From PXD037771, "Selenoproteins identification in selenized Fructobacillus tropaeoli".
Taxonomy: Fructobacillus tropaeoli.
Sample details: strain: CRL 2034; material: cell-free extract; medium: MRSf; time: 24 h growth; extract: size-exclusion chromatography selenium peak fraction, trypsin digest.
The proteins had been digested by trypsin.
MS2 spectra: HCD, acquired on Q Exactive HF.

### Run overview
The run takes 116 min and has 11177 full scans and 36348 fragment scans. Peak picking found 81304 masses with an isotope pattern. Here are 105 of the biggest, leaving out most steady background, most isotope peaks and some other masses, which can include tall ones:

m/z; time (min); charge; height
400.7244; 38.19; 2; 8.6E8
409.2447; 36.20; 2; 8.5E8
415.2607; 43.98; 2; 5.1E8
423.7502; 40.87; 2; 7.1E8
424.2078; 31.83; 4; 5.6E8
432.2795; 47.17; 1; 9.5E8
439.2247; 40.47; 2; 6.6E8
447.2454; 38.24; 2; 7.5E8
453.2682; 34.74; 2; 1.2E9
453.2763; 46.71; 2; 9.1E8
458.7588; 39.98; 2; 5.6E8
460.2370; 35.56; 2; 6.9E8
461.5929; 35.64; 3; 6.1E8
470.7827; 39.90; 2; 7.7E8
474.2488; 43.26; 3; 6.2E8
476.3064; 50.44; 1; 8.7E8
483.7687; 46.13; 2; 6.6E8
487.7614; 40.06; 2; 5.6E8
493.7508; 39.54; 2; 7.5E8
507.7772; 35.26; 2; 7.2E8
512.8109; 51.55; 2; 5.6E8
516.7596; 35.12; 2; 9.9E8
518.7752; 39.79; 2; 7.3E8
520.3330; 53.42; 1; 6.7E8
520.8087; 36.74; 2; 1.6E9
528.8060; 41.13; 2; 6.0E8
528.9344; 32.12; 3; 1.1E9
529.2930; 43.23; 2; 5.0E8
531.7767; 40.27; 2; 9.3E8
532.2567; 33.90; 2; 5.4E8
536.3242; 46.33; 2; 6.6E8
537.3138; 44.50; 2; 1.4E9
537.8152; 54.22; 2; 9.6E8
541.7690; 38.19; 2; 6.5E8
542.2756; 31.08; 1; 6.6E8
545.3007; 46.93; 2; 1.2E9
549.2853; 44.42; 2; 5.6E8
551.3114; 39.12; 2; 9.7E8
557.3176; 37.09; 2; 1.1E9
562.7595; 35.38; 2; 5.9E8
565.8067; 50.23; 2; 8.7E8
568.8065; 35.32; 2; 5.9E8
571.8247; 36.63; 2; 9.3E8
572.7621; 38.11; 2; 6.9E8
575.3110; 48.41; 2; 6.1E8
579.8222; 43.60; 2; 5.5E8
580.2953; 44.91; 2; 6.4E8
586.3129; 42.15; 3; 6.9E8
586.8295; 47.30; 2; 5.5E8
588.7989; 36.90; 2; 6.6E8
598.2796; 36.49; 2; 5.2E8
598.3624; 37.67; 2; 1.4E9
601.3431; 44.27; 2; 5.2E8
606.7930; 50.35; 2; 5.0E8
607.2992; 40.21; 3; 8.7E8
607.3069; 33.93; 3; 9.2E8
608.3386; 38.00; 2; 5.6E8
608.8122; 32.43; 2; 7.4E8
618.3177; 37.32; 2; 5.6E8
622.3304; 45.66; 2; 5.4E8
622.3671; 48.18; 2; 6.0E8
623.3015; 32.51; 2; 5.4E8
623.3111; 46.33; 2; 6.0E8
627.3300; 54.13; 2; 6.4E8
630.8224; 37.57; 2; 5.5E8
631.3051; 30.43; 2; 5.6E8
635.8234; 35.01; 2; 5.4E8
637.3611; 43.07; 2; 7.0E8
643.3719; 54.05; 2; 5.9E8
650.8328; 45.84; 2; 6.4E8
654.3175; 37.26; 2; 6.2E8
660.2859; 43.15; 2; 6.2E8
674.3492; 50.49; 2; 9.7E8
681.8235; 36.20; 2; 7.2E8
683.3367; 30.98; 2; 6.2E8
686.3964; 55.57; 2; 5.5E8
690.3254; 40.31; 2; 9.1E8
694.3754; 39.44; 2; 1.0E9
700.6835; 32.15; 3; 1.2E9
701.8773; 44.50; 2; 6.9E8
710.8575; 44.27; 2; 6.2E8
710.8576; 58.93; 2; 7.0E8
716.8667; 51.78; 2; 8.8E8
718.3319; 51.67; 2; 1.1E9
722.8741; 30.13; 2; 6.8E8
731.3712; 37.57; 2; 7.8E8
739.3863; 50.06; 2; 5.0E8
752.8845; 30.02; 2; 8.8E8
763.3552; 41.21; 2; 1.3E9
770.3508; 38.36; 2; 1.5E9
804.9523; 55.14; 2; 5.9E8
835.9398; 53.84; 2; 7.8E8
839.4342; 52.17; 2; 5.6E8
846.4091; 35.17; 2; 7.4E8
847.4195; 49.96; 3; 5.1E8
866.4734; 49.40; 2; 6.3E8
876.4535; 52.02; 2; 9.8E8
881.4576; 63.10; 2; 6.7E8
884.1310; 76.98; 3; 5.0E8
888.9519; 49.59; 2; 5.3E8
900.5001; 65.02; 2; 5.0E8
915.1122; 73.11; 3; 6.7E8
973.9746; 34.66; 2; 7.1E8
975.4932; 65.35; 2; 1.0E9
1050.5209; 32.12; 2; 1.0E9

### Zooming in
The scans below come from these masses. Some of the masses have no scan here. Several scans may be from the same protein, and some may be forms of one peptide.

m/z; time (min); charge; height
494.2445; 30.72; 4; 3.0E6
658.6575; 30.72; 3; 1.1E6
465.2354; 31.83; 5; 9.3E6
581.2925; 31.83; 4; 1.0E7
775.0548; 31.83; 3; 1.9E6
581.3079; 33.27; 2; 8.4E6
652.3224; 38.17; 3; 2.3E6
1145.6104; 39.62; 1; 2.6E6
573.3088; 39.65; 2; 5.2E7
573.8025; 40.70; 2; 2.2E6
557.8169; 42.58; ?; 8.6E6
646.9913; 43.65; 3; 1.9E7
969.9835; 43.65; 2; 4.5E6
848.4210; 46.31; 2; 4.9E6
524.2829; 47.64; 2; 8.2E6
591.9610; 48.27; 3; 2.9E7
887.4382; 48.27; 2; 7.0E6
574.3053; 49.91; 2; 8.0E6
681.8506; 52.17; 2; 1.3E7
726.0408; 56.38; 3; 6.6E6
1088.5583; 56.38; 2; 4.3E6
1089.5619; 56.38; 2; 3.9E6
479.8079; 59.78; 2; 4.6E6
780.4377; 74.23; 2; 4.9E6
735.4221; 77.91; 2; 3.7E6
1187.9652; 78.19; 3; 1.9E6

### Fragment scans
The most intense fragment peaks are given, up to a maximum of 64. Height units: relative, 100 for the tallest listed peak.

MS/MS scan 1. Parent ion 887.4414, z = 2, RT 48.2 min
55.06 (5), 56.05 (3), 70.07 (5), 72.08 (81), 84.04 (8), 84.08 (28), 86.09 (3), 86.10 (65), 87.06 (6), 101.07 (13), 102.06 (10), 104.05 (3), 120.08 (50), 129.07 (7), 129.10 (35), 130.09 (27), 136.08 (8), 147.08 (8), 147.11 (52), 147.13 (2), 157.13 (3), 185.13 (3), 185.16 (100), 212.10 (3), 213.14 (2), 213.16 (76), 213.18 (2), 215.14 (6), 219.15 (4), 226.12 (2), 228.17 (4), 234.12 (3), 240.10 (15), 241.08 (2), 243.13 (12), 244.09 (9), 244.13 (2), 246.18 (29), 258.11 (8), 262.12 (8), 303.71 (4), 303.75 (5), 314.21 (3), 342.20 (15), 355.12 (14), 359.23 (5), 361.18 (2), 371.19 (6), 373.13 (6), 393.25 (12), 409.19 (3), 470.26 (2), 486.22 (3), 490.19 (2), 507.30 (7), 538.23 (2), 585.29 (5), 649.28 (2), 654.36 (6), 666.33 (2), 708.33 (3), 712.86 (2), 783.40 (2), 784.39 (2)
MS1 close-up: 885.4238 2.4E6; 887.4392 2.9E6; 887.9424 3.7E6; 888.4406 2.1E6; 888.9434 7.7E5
Sequences that fit:
1. VLEQDYDKEFNFVK (confidence 99%)
Protein: Integral membrane protein (FTRO_0031460, A0A3F3H0M9)
Ion assignments: 147.11 = y1; 246.18 = y2; 393.25 = y3; 507.30 = y4; 654.36 = y5; 783.40 = y6; 213.16 = b2; 342.20 = b3; 470.26 = b4; 585.29 = b5; 129.10 = y1-H2O; 130.09 = y1-NH3; 228.17 = y2-H2O; 708.33 = y11-NH3²⁺; 185.16 = a2; 314.21 = a3; 215.14 = LE-CO internal; 234.12 = FN-CO internal; 240.10 = EQ-H2O internal; 243.13 = LE internal; 244.09 = QD internal; 258.11 = EQ internal; 262.12 = FN internal; 355.12 = EQD-H2O internal; 361.18 = NFV internal; 371.19 = LEQ internal; 373.13 = EQD internal; 409.19 = FNF internal; 538.23 = EFNF internal; 72.08 = imm. V; 84.04 = imm. E-H2O; 84.08 = imm. K-NH3; 86.10 = imm. L/I; 87.06 = imm. N; 101.07 = imm. Q; 102.06 = imm. E; 120.08 = imm. F; 136.08 = imm. Y

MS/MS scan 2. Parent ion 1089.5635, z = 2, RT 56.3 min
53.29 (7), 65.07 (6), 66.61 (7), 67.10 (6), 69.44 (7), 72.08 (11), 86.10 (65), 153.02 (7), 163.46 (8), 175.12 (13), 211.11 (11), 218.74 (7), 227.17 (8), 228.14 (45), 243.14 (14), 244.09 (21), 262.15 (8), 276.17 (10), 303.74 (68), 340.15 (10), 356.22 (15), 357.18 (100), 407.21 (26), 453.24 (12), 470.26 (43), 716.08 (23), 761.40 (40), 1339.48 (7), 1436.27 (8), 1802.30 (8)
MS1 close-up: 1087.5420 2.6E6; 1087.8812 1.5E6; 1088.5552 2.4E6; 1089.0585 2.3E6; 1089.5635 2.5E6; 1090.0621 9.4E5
Sequences that fit:
1. LNELLEQANQVYPGTVMTR picked at isotope +2 (confidence 90%)
Protein: IpaB/EvcA family protein (R53137_KAKDMLNK_00868, A0ABM9MV17)
Ion assignments: 175.12 = y1; 276.17 = y2; 407.21 = y3; 761.40 = y7; 228.14 = b2; 357.18 = b3; 470.26 = b4; 211.11 = b2-NH3; 340.15 = b3-NH3; 453.24 = b4-NH3; 227.17 = LL internal; 243.14 = EL internal; 244.09 = NE internal; 72.08 = imm. V; 86.10 = imm. L/I

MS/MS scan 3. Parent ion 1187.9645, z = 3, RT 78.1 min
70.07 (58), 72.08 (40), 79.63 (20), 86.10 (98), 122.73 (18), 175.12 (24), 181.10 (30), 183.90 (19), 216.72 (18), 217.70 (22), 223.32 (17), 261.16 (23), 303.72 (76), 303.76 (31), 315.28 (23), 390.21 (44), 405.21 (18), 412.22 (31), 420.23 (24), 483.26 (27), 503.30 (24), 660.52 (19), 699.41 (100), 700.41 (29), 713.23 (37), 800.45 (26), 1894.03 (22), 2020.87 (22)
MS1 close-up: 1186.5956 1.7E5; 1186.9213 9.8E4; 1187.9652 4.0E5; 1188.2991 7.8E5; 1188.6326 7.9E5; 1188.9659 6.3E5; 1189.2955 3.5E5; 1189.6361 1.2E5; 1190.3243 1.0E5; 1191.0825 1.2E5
Sequences that fit:
1. LFTGLDESLTELELPTVNANQYVTLTPVLSQR (confidence 60%)
Protein: IpaB/EvcA family protein (R53137_KAKDMLNK_00868, A0ABM9MV17), if the peptide is right
Ion assignments: 175.12 = y1; 390.21 = y3; 503.30 = y4; 699.41 = y6; 800.45 = y7; 261.16 = b2; 412.22 = PTVN internal; 483.26 = PTVNA internal; 70.07 = imm. P; 72.08 = imm. V; 86.10 = imm. L/I

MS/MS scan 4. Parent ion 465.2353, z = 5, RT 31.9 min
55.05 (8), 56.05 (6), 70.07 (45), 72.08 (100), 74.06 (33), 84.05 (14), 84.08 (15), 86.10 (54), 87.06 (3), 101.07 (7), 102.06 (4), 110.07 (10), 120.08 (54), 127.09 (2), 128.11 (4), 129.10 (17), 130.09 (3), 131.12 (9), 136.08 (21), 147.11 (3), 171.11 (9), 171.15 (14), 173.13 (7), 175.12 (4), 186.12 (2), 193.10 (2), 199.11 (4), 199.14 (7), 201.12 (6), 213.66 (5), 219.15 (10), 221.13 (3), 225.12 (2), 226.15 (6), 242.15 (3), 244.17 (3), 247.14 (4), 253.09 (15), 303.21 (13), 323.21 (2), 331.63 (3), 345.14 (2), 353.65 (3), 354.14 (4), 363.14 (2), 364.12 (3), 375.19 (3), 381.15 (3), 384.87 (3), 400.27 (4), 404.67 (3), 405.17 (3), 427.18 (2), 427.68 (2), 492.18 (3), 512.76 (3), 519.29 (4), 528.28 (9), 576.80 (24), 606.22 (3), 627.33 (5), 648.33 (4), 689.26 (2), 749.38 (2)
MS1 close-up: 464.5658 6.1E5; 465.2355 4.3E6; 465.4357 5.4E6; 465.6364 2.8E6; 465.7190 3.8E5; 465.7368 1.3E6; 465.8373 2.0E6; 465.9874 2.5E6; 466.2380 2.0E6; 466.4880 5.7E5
Sequences that fit:
1. QDHQNTFVVTPPKDEADRPK (confidence 90%)
Protein: IpaB/EvcA family protein (R53137_KAKDMLNK_00868, A0ABM9MV17)
Ion assignments: 147.11 = y1; 74.06 = y1²⁺; 244.17 = y2; 400.27 = y3; 528.28 = y9²⁺; 576.80 = y10²⁺; 384.87 = y10³⁺; 627.33 = y11²⁺; 381.15 = b3; 129.10 = y1-H2O; 130.09 = y1-NH3; 226.15 = y2-H2O; 363.14 = b3-H2O; 364.12 = b3-NH3; 492.18 = b4-NH3; 606.22 = b5-NH3; 353.65 = b6-H2O²⁺; 354.14 = b6-NH3²⁺; 427.18 = b7-H2O²⁺; 427.68 = b7-NH3²⁺; 101.07 = a1; 171.11 = TP-CO internal; 171.15 = VV-CO internal; 173.13 = VT-CO internal; 199.11 = TP internal; 199.14 = VV internal; 201.12 = VT internal; 219.15 = FV-CO internal; 247.14 = FV internal; 253.09 = DH internal; 323.21 = PPK internal; 70.07 = imm. P; 72.08 = imm. V; 84.05 = imm. E-H2O; 84.08 = imm. K-NH3; 87.06 = imm. N; 102.06 = imm. E; 110.07 = imm. H; 120.08 = imm. F

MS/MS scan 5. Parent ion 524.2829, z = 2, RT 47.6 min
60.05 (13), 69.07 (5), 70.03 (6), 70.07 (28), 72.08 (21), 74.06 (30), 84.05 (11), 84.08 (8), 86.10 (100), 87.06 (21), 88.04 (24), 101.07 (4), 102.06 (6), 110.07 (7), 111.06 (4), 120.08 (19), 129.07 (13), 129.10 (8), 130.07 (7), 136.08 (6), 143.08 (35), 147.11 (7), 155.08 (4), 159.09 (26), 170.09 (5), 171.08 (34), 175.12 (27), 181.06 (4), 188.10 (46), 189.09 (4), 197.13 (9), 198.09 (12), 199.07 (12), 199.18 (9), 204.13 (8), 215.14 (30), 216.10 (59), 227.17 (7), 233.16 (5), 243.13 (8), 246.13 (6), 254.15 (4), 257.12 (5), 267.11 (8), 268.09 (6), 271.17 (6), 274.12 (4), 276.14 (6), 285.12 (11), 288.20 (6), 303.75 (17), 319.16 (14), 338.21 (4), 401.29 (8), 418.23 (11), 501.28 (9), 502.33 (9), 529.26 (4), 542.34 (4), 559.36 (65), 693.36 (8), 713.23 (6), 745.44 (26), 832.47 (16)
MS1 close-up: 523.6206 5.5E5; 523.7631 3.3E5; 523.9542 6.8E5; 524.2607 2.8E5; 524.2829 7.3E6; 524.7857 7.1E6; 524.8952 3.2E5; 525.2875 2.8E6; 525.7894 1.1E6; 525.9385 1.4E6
Sequences that fit:
1. NTSWGTLIR (confidence 99%)
Protein: Phosphatidylglycerol lysyltransferase (mprF, A0A3F3H8R0)
Ion assignments: 175.12 = y1; 288.20 = y2; 401.29 = y3; 502.33 = y4; 559.36 = y5; 745.44 = y6; 832.47 = y7; 216.10 = b2; 271.17 = y2-NH3; 542.34 = y5-NH3; 198.09 = b2-H2O; 199.07 = b2-NH3; 285.12 = b3-H2O; 87.06 = a1; 188.10 = a2; 171.08 = TS-H2O internal; 189.09 = TS internal; 197.13 = TL-H2O internal; 199.18 = LI-CO internal; 215.14 = TL internal; 227.17 = LI internal; 246.13 = SW-CO internal; 274.12 = SW internal; 60.05 = imm. S; 74.06 = imm. T; 86.10 = imm. L/I; 159.09 = imm. W

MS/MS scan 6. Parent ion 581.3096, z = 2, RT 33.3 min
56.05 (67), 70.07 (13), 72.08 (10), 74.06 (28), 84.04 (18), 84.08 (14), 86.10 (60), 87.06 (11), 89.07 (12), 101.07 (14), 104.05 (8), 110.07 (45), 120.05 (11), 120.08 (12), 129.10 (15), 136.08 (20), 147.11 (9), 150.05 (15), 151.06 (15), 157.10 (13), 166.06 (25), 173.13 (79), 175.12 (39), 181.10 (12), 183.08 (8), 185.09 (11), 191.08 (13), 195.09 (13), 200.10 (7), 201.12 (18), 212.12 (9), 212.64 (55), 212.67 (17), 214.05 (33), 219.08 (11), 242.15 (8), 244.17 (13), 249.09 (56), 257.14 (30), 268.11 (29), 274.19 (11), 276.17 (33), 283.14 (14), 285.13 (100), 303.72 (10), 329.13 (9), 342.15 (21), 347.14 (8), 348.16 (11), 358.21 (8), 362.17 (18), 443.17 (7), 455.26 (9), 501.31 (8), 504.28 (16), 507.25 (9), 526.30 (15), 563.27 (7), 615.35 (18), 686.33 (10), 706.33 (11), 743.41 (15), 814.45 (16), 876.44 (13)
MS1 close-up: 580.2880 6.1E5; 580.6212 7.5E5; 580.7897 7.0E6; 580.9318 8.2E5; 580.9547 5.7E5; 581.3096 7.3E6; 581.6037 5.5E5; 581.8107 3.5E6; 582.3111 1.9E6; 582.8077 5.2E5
Sequences that fit:
1. SLM[Oxidation]AQNNLVR (confidence 90%)
Protein: Integral membrane protein (FTRO_0031460, A0A3F3H0M9)
Ion assignments: 175.12 = y1; 274.19 = y2; 501.31 = y4; 615.35 = y5; 743.41 = y6; 814.45 = y7; 201.12 = b2; 348.16 = b3; 173.13 = a2; 347.14 = M[Oxidation]AQ internal; 72.08 = imm. V; 84.04 = imm. Q-NH3; 86.10 = imm. L/I; 87.06 = imm. N; 101.07 = imm. Q; 104.05 = imm. M

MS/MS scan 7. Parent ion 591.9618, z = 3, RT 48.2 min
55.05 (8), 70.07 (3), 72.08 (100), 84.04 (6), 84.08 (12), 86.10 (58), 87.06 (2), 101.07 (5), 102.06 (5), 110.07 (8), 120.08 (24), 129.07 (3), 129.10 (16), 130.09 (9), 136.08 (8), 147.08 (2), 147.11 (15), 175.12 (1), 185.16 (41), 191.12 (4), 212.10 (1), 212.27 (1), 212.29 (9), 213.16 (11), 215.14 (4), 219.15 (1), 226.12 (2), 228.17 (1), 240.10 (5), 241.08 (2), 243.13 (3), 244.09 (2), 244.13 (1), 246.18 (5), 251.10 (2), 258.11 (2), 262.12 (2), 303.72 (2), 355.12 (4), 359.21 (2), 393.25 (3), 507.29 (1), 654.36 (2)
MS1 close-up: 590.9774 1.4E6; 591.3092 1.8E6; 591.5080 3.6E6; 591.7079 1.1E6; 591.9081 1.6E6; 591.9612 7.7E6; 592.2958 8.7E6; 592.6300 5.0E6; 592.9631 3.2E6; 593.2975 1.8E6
The same neutral mass as scan 1, in a different charge state and at about the same time. The peaks in common include scan 1's b2, y1, y2, y3, y4 and y5.
Sequences that fit:
1. VLEQDYDKEFNFVK (confidence 90%)
Protein: Integral membrane protein (FTRO_0031460, A0A3F3H0M9)
Ion assignments: 147.11 = y1; 246.18 = y2; 393.25 = y3; 507.29 = y4; 654.36 = y5; 213.16 = b2; 129.10 = y1-H2O; 130.09 = y1-NH3; 228.17 = y2-H2O; 185.16 = a2; 215.14 = LE-CO internal; 240.10 = EQ-H2O internal; 243.13 = LE internal; 244.09 = QD internal; 244.13 = DK internal; 258.11 = EQ internal; 262.12 = FN internal; 72.08 = imm. V; 84.04 = imm. E-H2O; 84.08 = imm. K-NH3; 86.10 = imm. L/I; 87.06 = imm. N; 101.07 = imm. Q; 102.06 = imm. E; 120.08 = imm. F; 136.08 = imm. Y

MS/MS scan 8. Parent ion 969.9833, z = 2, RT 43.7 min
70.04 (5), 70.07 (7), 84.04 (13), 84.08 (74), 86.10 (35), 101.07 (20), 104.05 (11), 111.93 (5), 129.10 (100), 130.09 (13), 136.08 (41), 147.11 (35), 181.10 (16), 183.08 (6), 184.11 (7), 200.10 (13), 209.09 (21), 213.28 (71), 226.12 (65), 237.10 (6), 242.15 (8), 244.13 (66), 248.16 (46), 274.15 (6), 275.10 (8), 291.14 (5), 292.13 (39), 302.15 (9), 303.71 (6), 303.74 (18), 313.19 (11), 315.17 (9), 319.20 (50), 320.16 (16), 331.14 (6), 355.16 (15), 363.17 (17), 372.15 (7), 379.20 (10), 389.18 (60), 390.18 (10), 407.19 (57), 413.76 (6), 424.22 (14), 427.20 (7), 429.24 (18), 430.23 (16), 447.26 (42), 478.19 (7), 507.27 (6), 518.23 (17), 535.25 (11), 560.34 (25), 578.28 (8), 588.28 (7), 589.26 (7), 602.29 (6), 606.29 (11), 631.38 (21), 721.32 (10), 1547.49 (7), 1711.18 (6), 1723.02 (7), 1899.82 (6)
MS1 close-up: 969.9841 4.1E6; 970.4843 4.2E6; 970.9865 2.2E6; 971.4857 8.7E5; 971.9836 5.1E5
Sequences that fit:
1. DKYQADGISAQMALQATK (confidence 99%)
Protein: Integral membrane protein (FTRO_0031460, A0A3F3H0M9)
Ion assignments: 147.11 = y1; 248.16 = y2; 319.20 = y3; 447.26 = y4; 560.34 = y5; 631.38 = y6; 244.13 = b2; 407.19 = b3; 535.25 = b4; 606.29 = b5; 721.32 = b6; 129.10 = y1-H2O; 130.09 = y1-NH3; 429.24 = y4-H2O; 430.23 = y4-NH3; 226.12 = b2-H2O; 389.18 = b3-H2O; 518.23 = b4-NH3; 588.28 = b5-H2O; 589.26 = b5-NH3; 379.20 = a3; 200.10 = QA internal; 242.15 = LQ internal; 292.13 = YQ internal; 313.19 = ALQ internal; 331.14 = AQM internal; 363.17 = YQA internal; 372.15 = QADG internal; 478.19 = YQAD internal; 84.04 = imm. Q-NH3; 84.08 = imm. K-NH3; 86.10 = imm. L/I; 101.07 = imm. Q; 104.05 = imm. M; 136.08 = imm. Y

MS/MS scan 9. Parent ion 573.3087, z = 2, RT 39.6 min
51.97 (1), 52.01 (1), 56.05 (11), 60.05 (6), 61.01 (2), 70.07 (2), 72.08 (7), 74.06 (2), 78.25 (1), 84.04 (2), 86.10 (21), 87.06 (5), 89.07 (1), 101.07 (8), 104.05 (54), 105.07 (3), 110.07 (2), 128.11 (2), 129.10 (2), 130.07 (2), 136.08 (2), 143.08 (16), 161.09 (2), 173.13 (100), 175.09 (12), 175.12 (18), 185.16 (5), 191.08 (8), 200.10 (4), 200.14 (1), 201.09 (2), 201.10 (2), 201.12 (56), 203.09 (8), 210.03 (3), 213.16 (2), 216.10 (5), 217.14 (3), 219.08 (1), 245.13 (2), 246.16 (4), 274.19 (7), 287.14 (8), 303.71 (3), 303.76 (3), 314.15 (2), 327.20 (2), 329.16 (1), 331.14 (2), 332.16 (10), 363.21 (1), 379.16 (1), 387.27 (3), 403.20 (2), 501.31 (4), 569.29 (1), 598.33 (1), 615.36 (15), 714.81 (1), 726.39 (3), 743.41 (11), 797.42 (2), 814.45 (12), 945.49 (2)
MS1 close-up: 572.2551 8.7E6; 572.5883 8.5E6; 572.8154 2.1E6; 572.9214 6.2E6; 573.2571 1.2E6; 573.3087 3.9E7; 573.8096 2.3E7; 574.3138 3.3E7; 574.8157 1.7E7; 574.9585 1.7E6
Compared with scan 6, the neutral mass is about 16.00 Da lighter. Recurring here: scan 6's b2, y1, y2, y4, y5, y6 and y7. Moved by the same mass: that scan's b3 to 332.16.
Sequences that fit:
1. SLMAQNNLVR (confidence 99%)
Protein: Integral membrane protein (FTRO_0031460, A0A3F3H0M9)
Ion assignments: 175.12 = y1; 274.19 = y2; 387.27 = y3; 501.31 = y4; 615.36 = y5; 743.41 = y6; 814.45 = y7; 945.49 = y8; 201.12 = b2; 332.16 = b3; 403.20 = b4; 598.33 = y5-NH3; 726.39 = y6-NH3; 797.42 = y7-NH3; 314.15 = b3-H2O; 60.05 = a1; 173.13 = a2; 175.09 = MA-CO internal; 185.16 = LV-CO internal; 200.10 = AQ internal; 203.09 = MA internal; 213.16 = LV internal; 217.14 = LM-CO internal; 245.13 = LM internal; 327.20 = NLV internal; 331.14 = MAQ internal; 72.08 = imm. V; 84.04 = imm. Q-NH3; 86.10 = imm. L/I; 87.06 = imm. N; 101.07 = imm. Q; 104.05 = imm. M

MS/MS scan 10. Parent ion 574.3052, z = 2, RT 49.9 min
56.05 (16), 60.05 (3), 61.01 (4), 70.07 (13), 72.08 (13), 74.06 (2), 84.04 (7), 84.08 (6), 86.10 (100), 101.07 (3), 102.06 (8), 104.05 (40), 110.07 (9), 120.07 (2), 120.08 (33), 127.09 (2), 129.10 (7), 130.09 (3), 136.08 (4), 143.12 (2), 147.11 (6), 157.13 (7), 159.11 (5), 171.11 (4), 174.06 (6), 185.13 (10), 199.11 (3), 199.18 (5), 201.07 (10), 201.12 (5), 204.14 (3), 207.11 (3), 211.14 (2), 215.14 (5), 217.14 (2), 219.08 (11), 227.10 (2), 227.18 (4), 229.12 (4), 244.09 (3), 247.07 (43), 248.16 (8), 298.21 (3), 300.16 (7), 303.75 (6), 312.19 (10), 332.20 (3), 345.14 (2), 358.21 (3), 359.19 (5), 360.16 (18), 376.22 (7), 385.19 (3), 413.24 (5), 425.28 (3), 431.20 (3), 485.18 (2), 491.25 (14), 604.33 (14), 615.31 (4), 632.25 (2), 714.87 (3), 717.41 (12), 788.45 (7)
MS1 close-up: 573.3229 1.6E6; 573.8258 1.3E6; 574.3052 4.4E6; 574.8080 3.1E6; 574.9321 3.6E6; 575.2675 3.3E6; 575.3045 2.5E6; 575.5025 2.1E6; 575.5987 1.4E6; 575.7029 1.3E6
Sequences that fit:
1. MDLALIDQTK (confidence 99%)
Protein: Endoribonuclease YbeY (ybeY, A0A3F3HDZ8)
Ion assignments: 147.11 = y1; 248.16 = y2; 376.22 = y3; 491.25 = y4; 604.33 = y5; 717.41 = y6; 788.45 = y7; 247.07 = b2; 360.16 = b3; 431.20 = b4; 129.10 = y1-H2O; 130.09 = y1-NH3; 358.21 = y3-H2O; 359.19 = y3-NH3; 219.08 = a2; 157.13 = LA-CO internal; 185.13 = LA internal; 199.18 = LI-CO internal; 201.12 = DL-CO internal; 227.18 = LI internal; 229.12 = DL internal; 244.09 = DQ internal; 298.21 = LAL internal; 300.16 = DLA internal; 345.14 = DQT internal; 413.24 = DLAL internal; 74.06 = imm. T; 84.04 = imm. Q-NH3; 84.08 = imm. K-NH3; 86.10 = imm. L/I; 101.07 = imm. Q; 104.05 = imm. M
Another precursor seems to contribute: SEMHFLSFEGPEGAGK/3 at m/z 574.93, with 204.14 = y2; 332.20 = y4; 485.18 = b4; 615.31 = y7; 632.25 = b5

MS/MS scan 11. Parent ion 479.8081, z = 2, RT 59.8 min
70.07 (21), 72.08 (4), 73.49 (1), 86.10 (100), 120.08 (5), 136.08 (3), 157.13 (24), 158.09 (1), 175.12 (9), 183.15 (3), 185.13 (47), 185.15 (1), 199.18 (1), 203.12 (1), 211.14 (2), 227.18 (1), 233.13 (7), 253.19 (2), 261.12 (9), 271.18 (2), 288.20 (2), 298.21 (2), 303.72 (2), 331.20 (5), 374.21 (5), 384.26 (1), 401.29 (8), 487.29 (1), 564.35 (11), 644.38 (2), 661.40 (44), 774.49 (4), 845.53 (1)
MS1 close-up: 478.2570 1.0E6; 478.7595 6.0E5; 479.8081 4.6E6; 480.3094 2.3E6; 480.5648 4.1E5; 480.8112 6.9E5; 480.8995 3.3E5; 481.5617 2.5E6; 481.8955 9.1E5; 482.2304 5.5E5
Sequences that fit:
1. LALPYILR (confidence 99%)
Protein: IpaB/EvcA family protein (R53137_KAKDMLNK_00868, A0ABM9MV17)
Ion assignments: 175.12 = y1; 288.20 = y2; 401.29 = y3; 564.35 = y4; 661.40 = y5; 331.20 = y5²⁺; 774.49 = y6; 845.53 = y7; 185.13 = b2; 298.21 = b3; 158.09 = y1-NH3; 271.18 = y2-NH3; 384.26 = y3-NH3; 644.38 = y5-NH3; 157.13 = a2; 183.15 = LP-CO internal; 199.18 = IL-CO internal; 211.14 = LP internal; 227.18 = IL internal; 233.13 = PY-CO internal; 261.12 = PY internal; 374.21 = LPY internal; 487.29 = LPYI internal; 70.07 = imm. P; 86.10 = imm. L/I; 136.08 = imm. Y

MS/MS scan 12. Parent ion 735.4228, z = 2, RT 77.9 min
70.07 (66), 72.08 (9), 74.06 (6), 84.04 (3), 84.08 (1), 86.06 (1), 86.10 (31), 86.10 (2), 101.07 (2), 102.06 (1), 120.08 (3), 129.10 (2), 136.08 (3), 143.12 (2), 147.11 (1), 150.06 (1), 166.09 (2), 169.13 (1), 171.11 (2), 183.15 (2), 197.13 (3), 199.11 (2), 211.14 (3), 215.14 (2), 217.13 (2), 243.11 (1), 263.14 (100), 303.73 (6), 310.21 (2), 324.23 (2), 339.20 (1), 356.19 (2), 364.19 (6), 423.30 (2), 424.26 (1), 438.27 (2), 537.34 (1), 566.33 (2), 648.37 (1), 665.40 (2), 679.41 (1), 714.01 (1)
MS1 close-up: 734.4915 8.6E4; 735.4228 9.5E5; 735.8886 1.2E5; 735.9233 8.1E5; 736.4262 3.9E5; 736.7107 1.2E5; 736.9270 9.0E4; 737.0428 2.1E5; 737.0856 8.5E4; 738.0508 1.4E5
Sequences that fit:
1. VPLLNQLGTGLTPF (confidence 99%)
Protein: Phosphatidylglycerol lysyltransferase (mprF, A0A3F3H8R0)
Ion assignments: 166.09 = y1; 263.14 = y2; 364.19 = y3; 197.13 = b2; 310.21 = b3; 423.30 = b4; 537.34 = b5; 665.40 = b6; 648.37 = b6-NH3; 169.13 = a2; 143.12 = LG-CO internal; 171.11 = LG internal; 183.15 = PL-CO internal; 199.11 = TP internal; 211.14 = PL internal; 215.14 = LT internal; 243.11 = NQ internal; 324.23 = PLL internal; 356.19 = LNQ internal; 438.27 = PLLN internal; 566.33 = PLLNQ internal; 679.41 = PLLNQL internal; 70.07 = imm. P; 72.08 = imm. V; 74.06 = imm. T; 84.04 = imm. Q-NH3; 86.10 = imm. L/I; 101.07 = imm. Q; 120.08 = imm. F

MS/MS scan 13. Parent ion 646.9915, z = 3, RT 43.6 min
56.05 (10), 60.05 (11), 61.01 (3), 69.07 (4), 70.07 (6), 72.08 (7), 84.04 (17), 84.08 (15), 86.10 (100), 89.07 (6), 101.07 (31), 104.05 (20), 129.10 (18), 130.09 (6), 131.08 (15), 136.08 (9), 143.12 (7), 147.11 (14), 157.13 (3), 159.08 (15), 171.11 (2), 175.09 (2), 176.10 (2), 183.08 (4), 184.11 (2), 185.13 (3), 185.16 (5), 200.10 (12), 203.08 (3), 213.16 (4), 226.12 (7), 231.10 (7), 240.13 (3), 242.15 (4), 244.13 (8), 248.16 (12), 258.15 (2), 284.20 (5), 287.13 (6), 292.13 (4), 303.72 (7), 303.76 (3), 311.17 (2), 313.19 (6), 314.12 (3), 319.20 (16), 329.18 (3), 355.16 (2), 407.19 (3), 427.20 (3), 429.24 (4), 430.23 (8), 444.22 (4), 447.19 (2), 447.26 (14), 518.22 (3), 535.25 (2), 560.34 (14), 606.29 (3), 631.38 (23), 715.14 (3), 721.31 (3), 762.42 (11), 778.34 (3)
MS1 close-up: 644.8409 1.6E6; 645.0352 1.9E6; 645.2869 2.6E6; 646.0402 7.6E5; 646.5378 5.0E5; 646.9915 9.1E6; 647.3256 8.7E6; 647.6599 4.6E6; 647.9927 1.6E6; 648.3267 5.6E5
Same neutral mass as scan 8, in a different charge state and at about the same time. The peaks in common include scan 8's b5, b6, y1, y2, y3, y4, y5 and y6.
Sequences that fit:
1. DKYQADGISAQMALQATK (confidence 99%)
Protein: Integral membrane protein (FTRO_0031460, A0A3F3H0M9)
Ion assignments: 147.11 = y1; 248.16 = y2; 319.20 = y3; 447.26 = y4; 560.34 = y5; 631.38 = y6; 762.42 = y7; 244.13 = b2; 407.19 = b3; 535.25 = b4; 606.29 = b5; 721.31 = b6; 778.34 = b7; 129.10 = y1-H2O; 130.09 = y1-NH3; 429.24 = y4-H2O; 430.23 = y4-NH3; 226.12 = b2-H2O; 518.22 = b4-NH3; 131.08 = SA-CO internal; 143.12 = GI-CO internal; 157.13 = AL-CO internal; 159.08 = SA internal; 171.11 = GI internal; 175.09 = MA-CO internal; 185.13 = AL internal; 200.10 = QA internal; 203.08 = MA internal; 240.13 = GIS-H2O internal; 242.15 = LQ internal; 258.15 = GIS internal; 287.13 = SAQ internal; 292.13 = YQ internal; 313.19 = ALQ internal; 329.18 = GISA internal; 60.05 = imm. S; 84.04 = imm. Q-NH3; 84.08 = imm. K-NH3; 86.10 = imm. L/I; 101.07 = imm. Q; 104.05 = imm. M; 136.08 = imm. Y

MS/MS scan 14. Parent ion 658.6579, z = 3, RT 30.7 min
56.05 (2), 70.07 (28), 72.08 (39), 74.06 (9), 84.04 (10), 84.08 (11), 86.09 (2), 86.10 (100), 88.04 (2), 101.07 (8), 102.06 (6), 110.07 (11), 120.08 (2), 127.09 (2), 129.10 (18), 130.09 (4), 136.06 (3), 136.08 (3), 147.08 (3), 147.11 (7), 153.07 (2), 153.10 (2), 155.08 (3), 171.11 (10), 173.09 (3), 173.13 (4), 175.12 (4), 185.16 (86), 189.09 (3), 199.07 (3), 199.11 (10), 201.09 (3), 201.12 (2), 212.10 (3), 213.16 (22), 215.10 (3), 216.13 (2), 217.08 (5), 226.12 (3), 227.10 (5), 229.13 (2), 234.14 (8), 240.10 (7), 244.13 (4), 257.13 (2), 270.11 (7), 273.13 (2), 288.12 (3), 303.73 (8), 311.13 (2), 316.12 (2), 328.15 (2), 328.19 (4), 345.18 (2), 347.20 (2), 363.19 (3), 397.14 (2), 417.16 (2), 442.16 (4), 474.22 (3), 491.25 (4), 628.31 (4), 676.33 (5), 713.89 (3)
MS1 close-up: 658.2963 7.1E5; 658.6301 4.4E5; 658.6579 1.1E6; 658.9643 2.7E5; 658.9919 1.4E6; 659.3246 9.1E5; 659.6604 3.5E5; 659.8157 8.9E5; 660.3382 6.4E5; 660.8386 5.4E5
Sequences that fit:
1. LVDTAEDKVNNFHQESK (confidence 90%)
Protein: Phosphatidylglycerol lysyltransferase (mprF, A0A3F3H8R0)
Ion assignments: 147.11 = y1; 74.06 = y1²⁺; 234.14 = y2; 363.19 = y3; 491.25 = y4; 628.31 = y5; 213.16 = b2; 328.19 = b3; 129.10 = y1-H2O; 130.09 = y1-NH3; 216.13 = y2-H2O; 345.18 = y3-H2O; 173.09 = y3-H2O²⁺; 474.22 = y4-NH3; 185.16 = a2; 189.09 = DT-CO internal; 199.07 = DT-H2O internal; 201.09 = AE internal; 215.10 = VD internal; 217.08 = DT internal; 244.13 = DK internal; 270.11 = DTA-H2O internal; 288.12 = DTA internal; 316.12 = AED internal; 417.16 = DTAE internal; 72.08 = imm. V; 84.04 = imm. E-H2O; 84.08 = imm. K-NH3; 86.10 = imm. L/I; 88.04 = imm. D; 101.07 = imm. Q; 102.06 = imm. E; 110.07 = imm. H; 120.08 = imm. F

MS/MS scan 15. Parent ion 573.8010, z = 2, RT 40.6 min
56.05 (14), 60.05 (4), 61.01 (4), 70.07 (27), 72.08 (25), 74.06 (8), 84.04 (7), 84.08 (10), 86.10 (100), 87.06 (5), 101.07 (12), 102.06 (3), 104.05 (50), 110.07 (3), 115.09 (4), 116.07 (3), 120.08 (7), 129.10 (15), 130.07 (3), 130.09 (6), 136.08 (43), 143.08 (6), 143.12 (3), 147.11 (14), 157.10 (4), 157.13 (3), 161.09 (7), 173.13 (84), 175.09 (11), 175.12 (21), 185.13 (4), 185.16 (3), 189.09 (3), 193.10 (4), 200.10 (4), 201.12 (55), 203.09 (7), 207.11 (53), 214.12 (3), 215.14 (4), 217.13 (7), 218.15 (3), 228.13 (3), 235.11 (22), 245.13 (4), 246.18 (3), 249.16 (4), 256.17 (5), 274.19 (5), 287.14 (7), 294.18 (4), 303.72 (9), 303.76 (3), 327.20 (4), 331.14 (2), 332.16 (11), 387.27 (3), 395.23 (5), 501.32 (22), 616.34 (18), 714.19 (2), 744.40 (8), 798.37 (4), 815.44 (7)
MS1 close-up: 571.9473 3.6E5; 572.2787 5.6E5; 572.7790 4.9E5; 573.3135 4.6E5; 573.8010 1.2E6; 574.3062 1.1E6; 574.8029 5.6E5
Against scan 9, this peptide measures about 0.98 Da heavier. The peaks in common include that scan's b2, b3, y1, y2, y3 and y4. Moved by the same mass: that scan's y5 to 616.34, y6 to 744.40, y7 to 815.44.
Sequences that fit:
1. SLMAQN[Deamidated]NLVR (confidence 98%)
Protein: Integral membrane protein (FTRO_0031460, A0A3F3H0M9)
Ion assignments: 175.12 = y1; 274.19 = y2; 387.27 = y3; 501.32 = y4; 616.34 = y5; 744.40 = y6; 815.44 = y7; 201.12 = b2; 332.16 = b3; 60.05 = a1; 173.13 = a2; 175.09 = MA-CO internal; 200.10 = AQ internal; 203.09 = MA internal; 228.13 = NL internal; 327.20 = NLV internal; 331.14 = MAQ internal; 72.08 = imm. V; 84.04 = imm. Q-NH3; 86.10 = imm. L/I; 87.06 = imm. N; 101.07 = imm. Q; 104.05 = imm. M

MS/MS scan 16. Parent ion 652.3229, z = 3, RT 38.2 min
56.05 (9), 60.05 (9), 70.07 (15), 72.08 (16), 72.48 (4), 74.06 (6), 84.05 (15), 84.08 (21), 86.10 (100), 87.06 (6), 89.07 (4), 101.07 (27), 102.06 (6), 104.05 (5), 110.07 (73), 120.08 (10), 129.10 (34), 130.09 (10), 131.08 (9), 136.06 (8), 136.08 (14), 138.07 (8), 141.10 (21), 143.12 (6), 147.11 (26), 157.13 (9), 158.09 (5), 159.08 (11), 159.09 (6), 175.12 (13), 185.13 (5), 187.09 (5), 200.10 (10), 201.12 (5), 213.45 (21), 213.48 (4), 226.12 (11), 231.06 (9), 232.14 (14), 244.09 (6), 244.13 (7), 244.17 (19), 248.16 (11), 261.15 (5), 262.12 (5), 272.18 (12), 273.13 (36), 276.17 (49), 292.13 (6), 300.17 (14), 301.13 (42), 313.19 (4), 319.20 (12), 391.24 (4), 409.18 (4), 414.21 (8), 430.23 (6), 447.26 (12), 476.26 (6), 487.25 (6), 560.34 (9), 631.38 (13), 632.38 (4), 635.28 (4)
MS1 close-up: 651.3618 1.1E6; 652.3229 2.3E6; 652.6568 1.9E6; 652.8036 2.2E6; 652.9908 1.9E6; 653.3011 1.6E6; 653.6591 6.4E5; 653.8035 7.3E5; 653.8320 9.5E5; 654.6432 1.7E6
Against scan 13, this peptide measures about 15.99 Da heavier. Recurring here: scan 13's b2, y1, y2, y3, y4, y5 and y6.
Sequences that fit:
1. DKYQADGISAQM[Oxidation]ALQATK (confidence 90%)
Protein: Integral membrane protein (FTRO_0031460, A0A3F3H0M9)
Ion assignments: 147.11 = y1; 74.06 = y1²⁺; 248.16 = y2; 319.20 = y3; 447.26 = y4; 560.34 = y5; 631.38 = y6; 244.13 = b2; 129.10 = y1-H2O; 130.09 = y1-NH3; 430.23 = y4-NH3; 226.12 = b2-H2O; 244.09 = ADG internal; 313.19 = ALQ internal; 60.05 = imm. S; 84.05 = imm. Q-NH3; 84.08 = imm. K-NH3; 86.10 = imm. L/I; 101.07 = imm. Q; 104.05 = imm. M; 136.08 = imm. Y

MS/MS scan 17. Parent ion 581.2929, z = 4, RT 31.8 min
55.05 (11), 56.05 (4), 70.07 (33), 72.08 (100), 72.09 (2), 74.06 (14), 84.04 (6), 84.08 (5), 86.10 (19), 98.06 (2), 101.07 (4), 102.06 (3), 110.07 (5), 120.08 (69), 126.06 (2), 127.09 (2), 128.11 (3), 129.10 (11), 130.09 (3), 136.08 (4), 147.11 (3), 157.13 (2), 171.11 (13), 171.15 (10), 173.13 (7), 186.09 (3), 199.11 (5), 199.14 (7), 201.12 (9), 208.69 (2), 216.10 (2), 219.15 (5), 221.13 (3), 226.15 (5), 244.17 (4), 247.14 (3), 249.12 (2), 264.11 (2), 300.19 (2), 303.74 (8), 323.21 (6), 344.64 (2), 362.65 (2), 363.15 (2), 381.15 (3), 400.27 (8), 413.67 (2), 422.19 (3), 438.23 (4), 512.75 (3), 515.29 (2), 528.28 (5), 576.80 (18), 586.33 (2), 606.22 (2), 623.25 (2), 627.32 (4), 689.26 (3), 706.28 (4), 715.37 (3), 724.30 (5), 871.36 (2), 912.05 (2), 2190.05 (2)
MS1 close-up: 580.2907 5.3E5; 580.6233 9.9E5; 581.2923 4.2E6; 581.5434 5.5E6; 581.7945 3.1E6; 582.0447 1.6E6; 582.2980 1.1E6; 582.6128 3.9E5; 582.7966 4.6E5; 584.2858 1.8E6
The same neutral mass as scan 4, in a different charge state and at about the same time. Recurring here: scan 4's b3, y1, y1²⁺, y2, y3, y9²⁺, y10²⁺ and y11²⁺.
Sequences that fit:
1. QDHQNTFVVTPPKDEADRPK (confidence 99%)
Protein: IpaB/EvcA family protein (R53137_KAKDMLNK_00868, A0ABM9MV17)
Ion assignments: 147.11 = y1; 74.06 = y1²⁺; 244.17 = y2; 400.27 = y3; 515.29 = y4; 586.33 = y5; 715.37 = y6; 528.28 = y9²⁺; 576.80 = y10²⁺; 627.32 = y11²⁺; 381.15 = b3; 623.25 = b5; 724.30 = b6; 362.65 = b6²⁺; 871.36 = b7; 129.10 = y1-H2O; 130.09 = y1-NH3; 226.15 = y2-H2O; 363.15 = b3-H2O; 606.22 = b5-NH3; 706.28 = b6-H2O; 101.07 = a1; 216.10 = a2; 171.11 = TP-CO internal; 171.15 = VV-CO internal; 173.13 = VT-CO internal; 199.11 = TP internal; 199.14 = VV internal; 201.12 = VT internal; 219.15 = FV-CO internal; 221.13 = TF-CO internal; 247.14 = FV internal; 249.12 = TF internal; 300.19 = VVT internal; 323.21 = PPK internal; 438.23 = PPKD internal; 70.07 = imm. P; 72.08 = imm. V; 84.04 = imm. E-H2O; 84.08 = imm. K-NH3; 102.06 = imm. E; 110.07 = imm. H; 120.08 = imm. F

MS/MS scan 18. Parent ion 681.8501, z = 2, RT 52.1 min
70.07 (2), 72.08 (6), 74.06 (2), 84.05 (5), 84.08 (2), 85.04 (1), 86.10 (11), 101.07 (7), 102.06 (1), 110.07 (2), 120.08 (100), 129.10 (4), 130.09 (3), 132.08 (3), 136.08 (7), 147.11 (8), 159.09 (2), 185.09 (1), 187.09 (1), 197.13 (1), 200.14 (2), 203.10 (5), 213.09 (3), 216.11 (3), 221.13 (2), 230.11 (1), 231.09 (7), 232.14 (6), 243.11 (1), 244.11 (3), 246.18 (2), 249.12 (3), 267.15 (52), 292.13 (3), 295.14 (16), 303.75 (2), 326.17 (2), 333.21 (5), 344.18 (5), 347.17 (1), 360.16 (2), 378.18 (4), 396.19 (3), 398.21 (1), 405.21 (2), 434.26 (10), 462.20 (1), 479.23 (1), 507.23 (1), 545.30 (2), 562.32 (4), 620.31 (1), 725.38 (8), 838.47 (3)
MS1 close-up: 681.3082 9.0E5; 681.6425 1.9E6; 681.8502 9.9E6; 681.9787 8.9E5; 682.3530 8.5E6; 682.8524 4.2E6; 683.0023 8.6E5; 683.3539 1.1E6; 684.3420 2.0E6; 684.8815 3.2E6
Sequences that fit:
1. FFTELYQTSVK (confidence 99%)
Protein: IpaB/EvcA family protein (R53137_KAKDMLNK_00868, A0ABM9MV17)
Ion assignments: 147.11 = y1; 246.18 = y2; 333.21 = y3; 434.26 = y4; 562.32 = y5; 725.38 = y6; 838.47 = y7; 295.14 = b2; 396.19 = b3; 129.10 = y1-H2O; 130.09 = y1-NH3; 545.30 = y5-NH3; 378.18 = b3-H2O; 620.31 = b5-H2O; 267.15 = a2; 221.13 = FT-CO internal; 230.11 = QT internal; 249.12 = FT internal; 292.13 = YQ internal; 326.17 = TEL-H2O internal; 344.18 = TEL internal; 405.21 = LYQ internal; 72.08 = imm. V; 74.06 = imm. T; 84.05 = imm. E-H2O; 84.08 = imm. K-NH3; 86.10 = imm. L/I; 101.07 = imm. Q; 102.06 = imm. E; 120.08 = imm. F; 136.08 = imm. Y

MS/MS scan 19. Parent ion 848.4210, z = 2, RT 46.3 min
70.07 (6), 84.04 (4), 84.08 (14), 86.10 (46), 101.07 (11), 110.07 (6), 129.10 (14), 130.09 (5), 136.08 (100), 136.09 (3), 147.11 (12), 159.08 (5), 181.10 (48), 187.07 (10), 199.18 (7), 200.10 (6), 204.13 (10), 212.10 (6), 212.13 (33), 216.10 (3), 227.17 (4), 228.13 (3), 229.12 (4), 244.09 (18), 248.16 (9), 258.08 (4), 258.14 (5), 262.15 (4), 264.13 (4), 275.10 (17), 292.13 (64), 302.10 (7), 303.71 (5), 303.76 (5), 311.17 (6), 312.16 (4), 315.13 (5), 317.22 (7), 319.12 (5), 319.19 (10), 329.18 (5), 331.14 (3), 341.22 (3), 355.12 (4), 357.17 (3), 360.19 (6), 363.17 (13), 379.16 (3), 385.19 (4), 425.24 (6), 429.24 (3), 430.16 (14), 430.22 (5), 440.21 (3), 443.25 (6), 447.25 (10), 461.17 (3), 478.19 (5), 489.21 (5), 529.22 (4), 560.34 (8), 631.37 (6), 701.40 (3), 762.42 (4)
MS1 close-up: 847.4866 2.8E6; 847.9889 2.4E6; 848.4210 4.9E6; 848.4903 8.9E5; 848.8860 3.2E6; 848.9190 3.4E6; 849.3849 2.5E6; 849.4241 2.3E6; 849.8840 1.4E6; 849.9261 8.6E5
Compared with scan 8, this peptide measures about 243.12 Da lighter. Recurring here: that scan's y1, y2, y3, y4, y5 and y6. Moved by the same mass: scan 8's b4 to 292.13 (b2 here), b5 to 363.17 (b3 here), b6 to 478.19 (b4 here).
Sequences that fit:
1. YQADGISAQMALQATK (confidence 99%)
Protein: Integral membrane protein (FTRO_0031460, A0A3F3H0M9)
Ion assignments: 147.11 = y1; 248.16 = y2; 319.19 = y3; 447.25 = y4; 560.34 = y5; 631.37 = y6; 762.42 = y7; 292.13 = b2; 363.17 = b3; 478.19 = b4; 129.10 = y1-H2O; 130.09 = y1-NH3; 429.24 = y4-H2O; 430.22 = y4-NH3; 275.10 = b2-NH3; 461.17 = b4-NH3; 264.13 = a2; 159.08 = SA internal; 187.07 = AD internal; 200.10 = QA internal; 244.09 = ADG internal; 258.14 = GIS internal; 315.13 = QAD internal; 329.18 = GISA internal; 331.14 = AQM internal; 357.17 = ADGI internal; 84.04 = imm. Q-NH3; 84.08 = imm. K-NH3; 86.10 = imm. L/I; 101.07 = imm. Q; 136.08 = imm. Y

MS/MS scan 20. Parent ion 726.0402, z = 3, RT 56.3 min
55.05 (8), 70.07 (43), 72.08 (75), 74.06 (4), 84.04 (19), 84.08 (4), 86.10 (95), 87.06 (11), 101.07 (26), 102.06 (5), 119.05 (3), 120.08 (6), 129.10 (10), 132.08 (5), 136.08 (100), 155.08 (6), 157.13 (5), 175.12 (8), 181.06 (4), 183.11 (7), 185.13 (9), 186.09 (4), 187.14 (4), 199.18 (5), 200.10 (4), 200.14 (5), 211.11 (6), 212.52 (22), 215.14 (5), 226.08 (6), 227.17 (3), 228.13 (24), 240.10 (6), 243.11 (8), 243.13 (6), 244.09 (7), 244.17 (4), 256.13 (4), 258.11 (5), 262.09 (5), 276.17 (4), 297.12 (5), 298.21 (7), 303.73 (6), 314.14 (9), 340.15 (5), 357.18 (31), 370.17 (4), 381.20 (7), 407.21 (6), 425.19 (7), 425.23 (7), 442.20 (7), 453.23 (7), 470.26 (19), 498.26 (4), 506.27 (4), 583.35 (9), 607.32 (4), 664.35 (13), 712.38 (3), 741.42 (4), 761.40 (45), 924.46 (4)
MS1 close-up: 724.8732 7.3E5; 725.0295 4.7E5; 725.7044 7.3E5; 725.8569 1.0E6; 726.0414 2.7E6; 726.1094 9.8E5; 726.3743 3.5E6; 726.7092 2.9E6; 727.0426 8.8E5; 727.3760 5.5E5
Sequences that fit:
1. LNELLEQANQVYPGTVMTR (confidence 99%)
Protein: IpaB/EvcA family protein (R53137_KAKDMLNK_00868, A0ABM9MV17)
Ion assignments: 175.12 = y1; 276.17 = y2; 407.21 = y3; 506.27 = y4; 607.32 = y5; 664.35 = y6; 761.40 = y7; 381.20 = y7²⁺; 924.46 = y8; 228.13 = b2; 357.18 = b3; 470.26 = b4; 583.35 = b5; 712.38 = b6; 211.11 = b2-NH3; 340.15 = b3-NH3; 453.23 = b4-NH3; 200.14 = a2; 155.08 = PG internal; 186.09 = AN internal; 199.18 = LL-CO internal; 200.10 = QA internal; 215.14 = EL-CO internal; 226.08 = NE-H2O internal; 227.17 = LL internal; 240.10 = EQ-H2O internal; 243.11 = NQ internal; 243.13 = EL internal; 244.09 = NE internal; 256.13 = PGT internal; 258.11 = EQ internal; 314.14 = QAN internal; 442.20 = QANQ internal; 70.07 = imm. P; 72.08 = imm. V; 74.06 = imm. T; 84.04 = imm. E-H2O; 86.10 = imm. L/I; 87.06 = imm. N; 101.07 = imm. Q; 102.06 = imm. E; 136.08 = imm. Y

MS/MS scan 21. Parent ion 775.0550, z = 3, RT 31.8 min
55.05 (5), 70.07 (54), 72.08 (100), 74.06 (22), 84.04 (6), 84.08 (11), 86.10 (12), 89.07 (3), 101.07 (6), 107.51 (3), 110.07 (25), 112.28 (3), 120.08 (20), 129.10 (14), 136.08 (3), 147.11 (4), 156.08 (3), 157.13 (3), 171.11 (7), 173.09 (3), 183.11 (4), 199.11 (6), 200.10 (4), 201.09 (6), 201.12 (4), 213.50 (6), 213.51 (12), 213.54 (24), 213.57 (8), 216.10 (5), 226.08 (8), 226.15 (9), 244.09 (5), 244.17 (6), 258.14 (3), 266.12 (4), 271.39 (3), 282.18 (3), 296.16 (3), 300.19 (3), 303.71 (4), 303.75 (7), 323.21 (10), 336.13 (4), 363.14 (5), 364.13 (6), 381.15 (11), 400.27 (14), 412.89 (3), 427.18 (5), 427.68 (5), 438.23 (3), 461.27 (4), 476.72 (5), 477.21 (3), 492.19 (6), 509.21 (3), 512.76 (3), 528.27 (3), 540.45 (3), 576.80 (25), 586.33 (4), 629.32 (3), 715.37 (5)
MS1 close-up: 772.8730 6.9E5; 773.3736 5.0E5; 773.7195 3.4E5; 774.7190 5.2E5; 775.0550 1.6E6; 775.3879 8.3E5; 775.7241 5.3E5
Sequences that fit:
1. QDHQNTFVVTPPKDEADRPK picked at isotope +1 (confidence 99%)
Protein: IpaB/EvcA family protein (R53137_KAKDMLNK_00868, A0ABM9MV17)
Ion assignments: 147.11 = y1; 74.06 = y1²⁺; 244.17 = y2; 400.27 = y3; 586.33 = y5; 715.37 = y6; 528.27 = y9²⁺; 576.80 = y10²⁺; 244.09 = b2; 381.15 = b3; 509.21 = b4; 129.10 = y1-H2O; 226.15 = y2-H2O; 226.08 = b2-H2O; 363.14 = b3-H2O; 364.13 = b3-NH3; 492.19 = b4-NH3; 427.18 = b7-H2O²⁺; 427.68 = b7-NH3²⁺; 476.72 = b8-H2O²⁺; 477.21 = b8-NH3²⁺; 101.07 = a1; 216.10 = a2; 171.11 = TP-CO internal; 173.09 = EA-CO internal; 183.11 = VT-H2O internal; 199.11 = TP internal; 201.09 = EA internal; 201.12 = VT internal; 266.12 = HQ internal; 282.18 = VVT-H2O internal; 300.19 = VVT internal; 323.21 = PPK internal; 438.23 = PPKD internal; 70.07 = imm. P; 72.08 = imm. V; 84.04 = imm. E-H2O; 84.08 = imm. K-NH3; 110.07 = imm. H; 120.08 = imm. F

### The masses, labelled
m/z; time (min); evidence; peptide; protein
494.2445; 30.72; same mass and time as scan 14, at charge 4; LVDTAEDKVNNFHQESK; mprF
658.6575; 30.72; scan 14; LVDTAEDKVNNFHQESK; mprF
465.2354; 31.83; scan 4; QDHQNTFVVTPPKDEADRPK; IpaB/EvcA family protein (A0ABM9MV17)
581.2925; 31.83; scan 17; QDHQNTFVVTPPKDEADRPK; IpaB/EvcA family protein (A0ABM9MV17)
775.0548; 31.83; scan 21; QDHQNTFVVTPPKDEADRPK picked at isotope +1; IpaB/EvcA family protein (A0ABM9MV17)
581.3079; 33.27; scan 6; SLM[Oxidation]AQNNLVR; Integral membrane protein (A0A3F3H0M9)
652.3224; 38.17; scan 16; DKYQADGISAQM[Oxidation]ALQATK; Integral membrane protein (A0A3F3H0M9)
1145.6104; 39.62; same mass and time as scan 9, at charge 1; SLMAQNNLVR; Integral membrane protein (A0A3F3H0M9)
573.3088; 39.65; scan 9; SLMAQNNLVR; Integral membrane protein (A0A3F3H0M9)
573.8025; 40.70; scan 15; SLMAQN[Deamidated]NLVR; Integral membrane protein (A0A3F3H0M9)
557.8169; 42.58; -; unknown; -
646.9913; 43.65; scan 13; DKYQADGISAQMALQATK; Integral membrane protein (A0A3F3H0M9)
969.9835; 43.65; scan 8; DKYQADGISAQMALQATK; Integral membrane protein (A0A3F3H0M9)
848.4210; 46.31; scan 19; YQADGISAQMALQATK; Integral membrane protein (A0A3F3H0M9)
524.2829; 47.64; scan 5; NTSWGTLIR; mprF
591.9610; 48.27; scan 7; VLEQDYDKEFNFVK; Integral membrane protein (A0A3F3H0M9)
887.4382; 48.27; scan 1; VLEQDYDKEFNFVK; Integral membrane protein (A0A3F3H0M9)
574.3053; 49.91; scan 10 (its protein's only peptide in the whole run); MDLALIDQTK; ybeY (rests on one peptide)
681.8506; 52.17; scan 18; FFTELYQTSVK; IpaB/EvcA family protein (A0ABM9MV17)
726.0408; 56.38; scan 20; LNELLEQANQVYPGTVMTR; IpaB/EvcA family protein (A0ABM9MV17)
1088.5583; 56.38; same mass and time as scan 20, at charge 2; LNELLEQANQVYPGTVMTR; IpaB/EvcA family protein (A0ABM9MV17)
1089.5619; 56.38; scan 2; LNELLEQANQVYPGTVMTR picked at isotope +2; IpaB/EvcA family protein (A0ABM9MV17)
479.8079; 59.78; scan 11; LALPYILR; IpaB/EvcA family protein (A0ABM9MV17)
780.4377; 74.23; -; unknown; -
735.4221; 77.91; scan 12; VPLLNQLGTGLTPF; mprF
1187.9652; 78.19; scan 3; LFTGLDESLTELELPTVNANQYVTLTPVLSQR (uncertain); IpaB/EvcA family protein (A0ABM9MV17), if the peptide is right

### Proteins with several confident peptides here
- Scans 1, 6, 7, 8, 9, 13, 15, 16 and 19: 4 peptides of Integral membrane protein (FTRO_0031460, A0A3F3H0M9). These scans cover residues 5-14 and 84-115 of its 224 residues.
- Scans 2, 4, 11, 17, 18, 20 and 21: 4 peptides of IpaB/EvcA family protein (R53137_KAKDMLNK_00868, A0ABM9MV17). These scans cover residues 5-23, 279-309 and 315-322 of its 323 residues. Scan 3 may belong here too.
- Scans 5, 12 and 14: 3 peptides of Phosphatidylglycerol lysyltransferase (mprF, A0A3F3H8R0). These scans cover residues 79-101 and 212-228 of its 351 residues.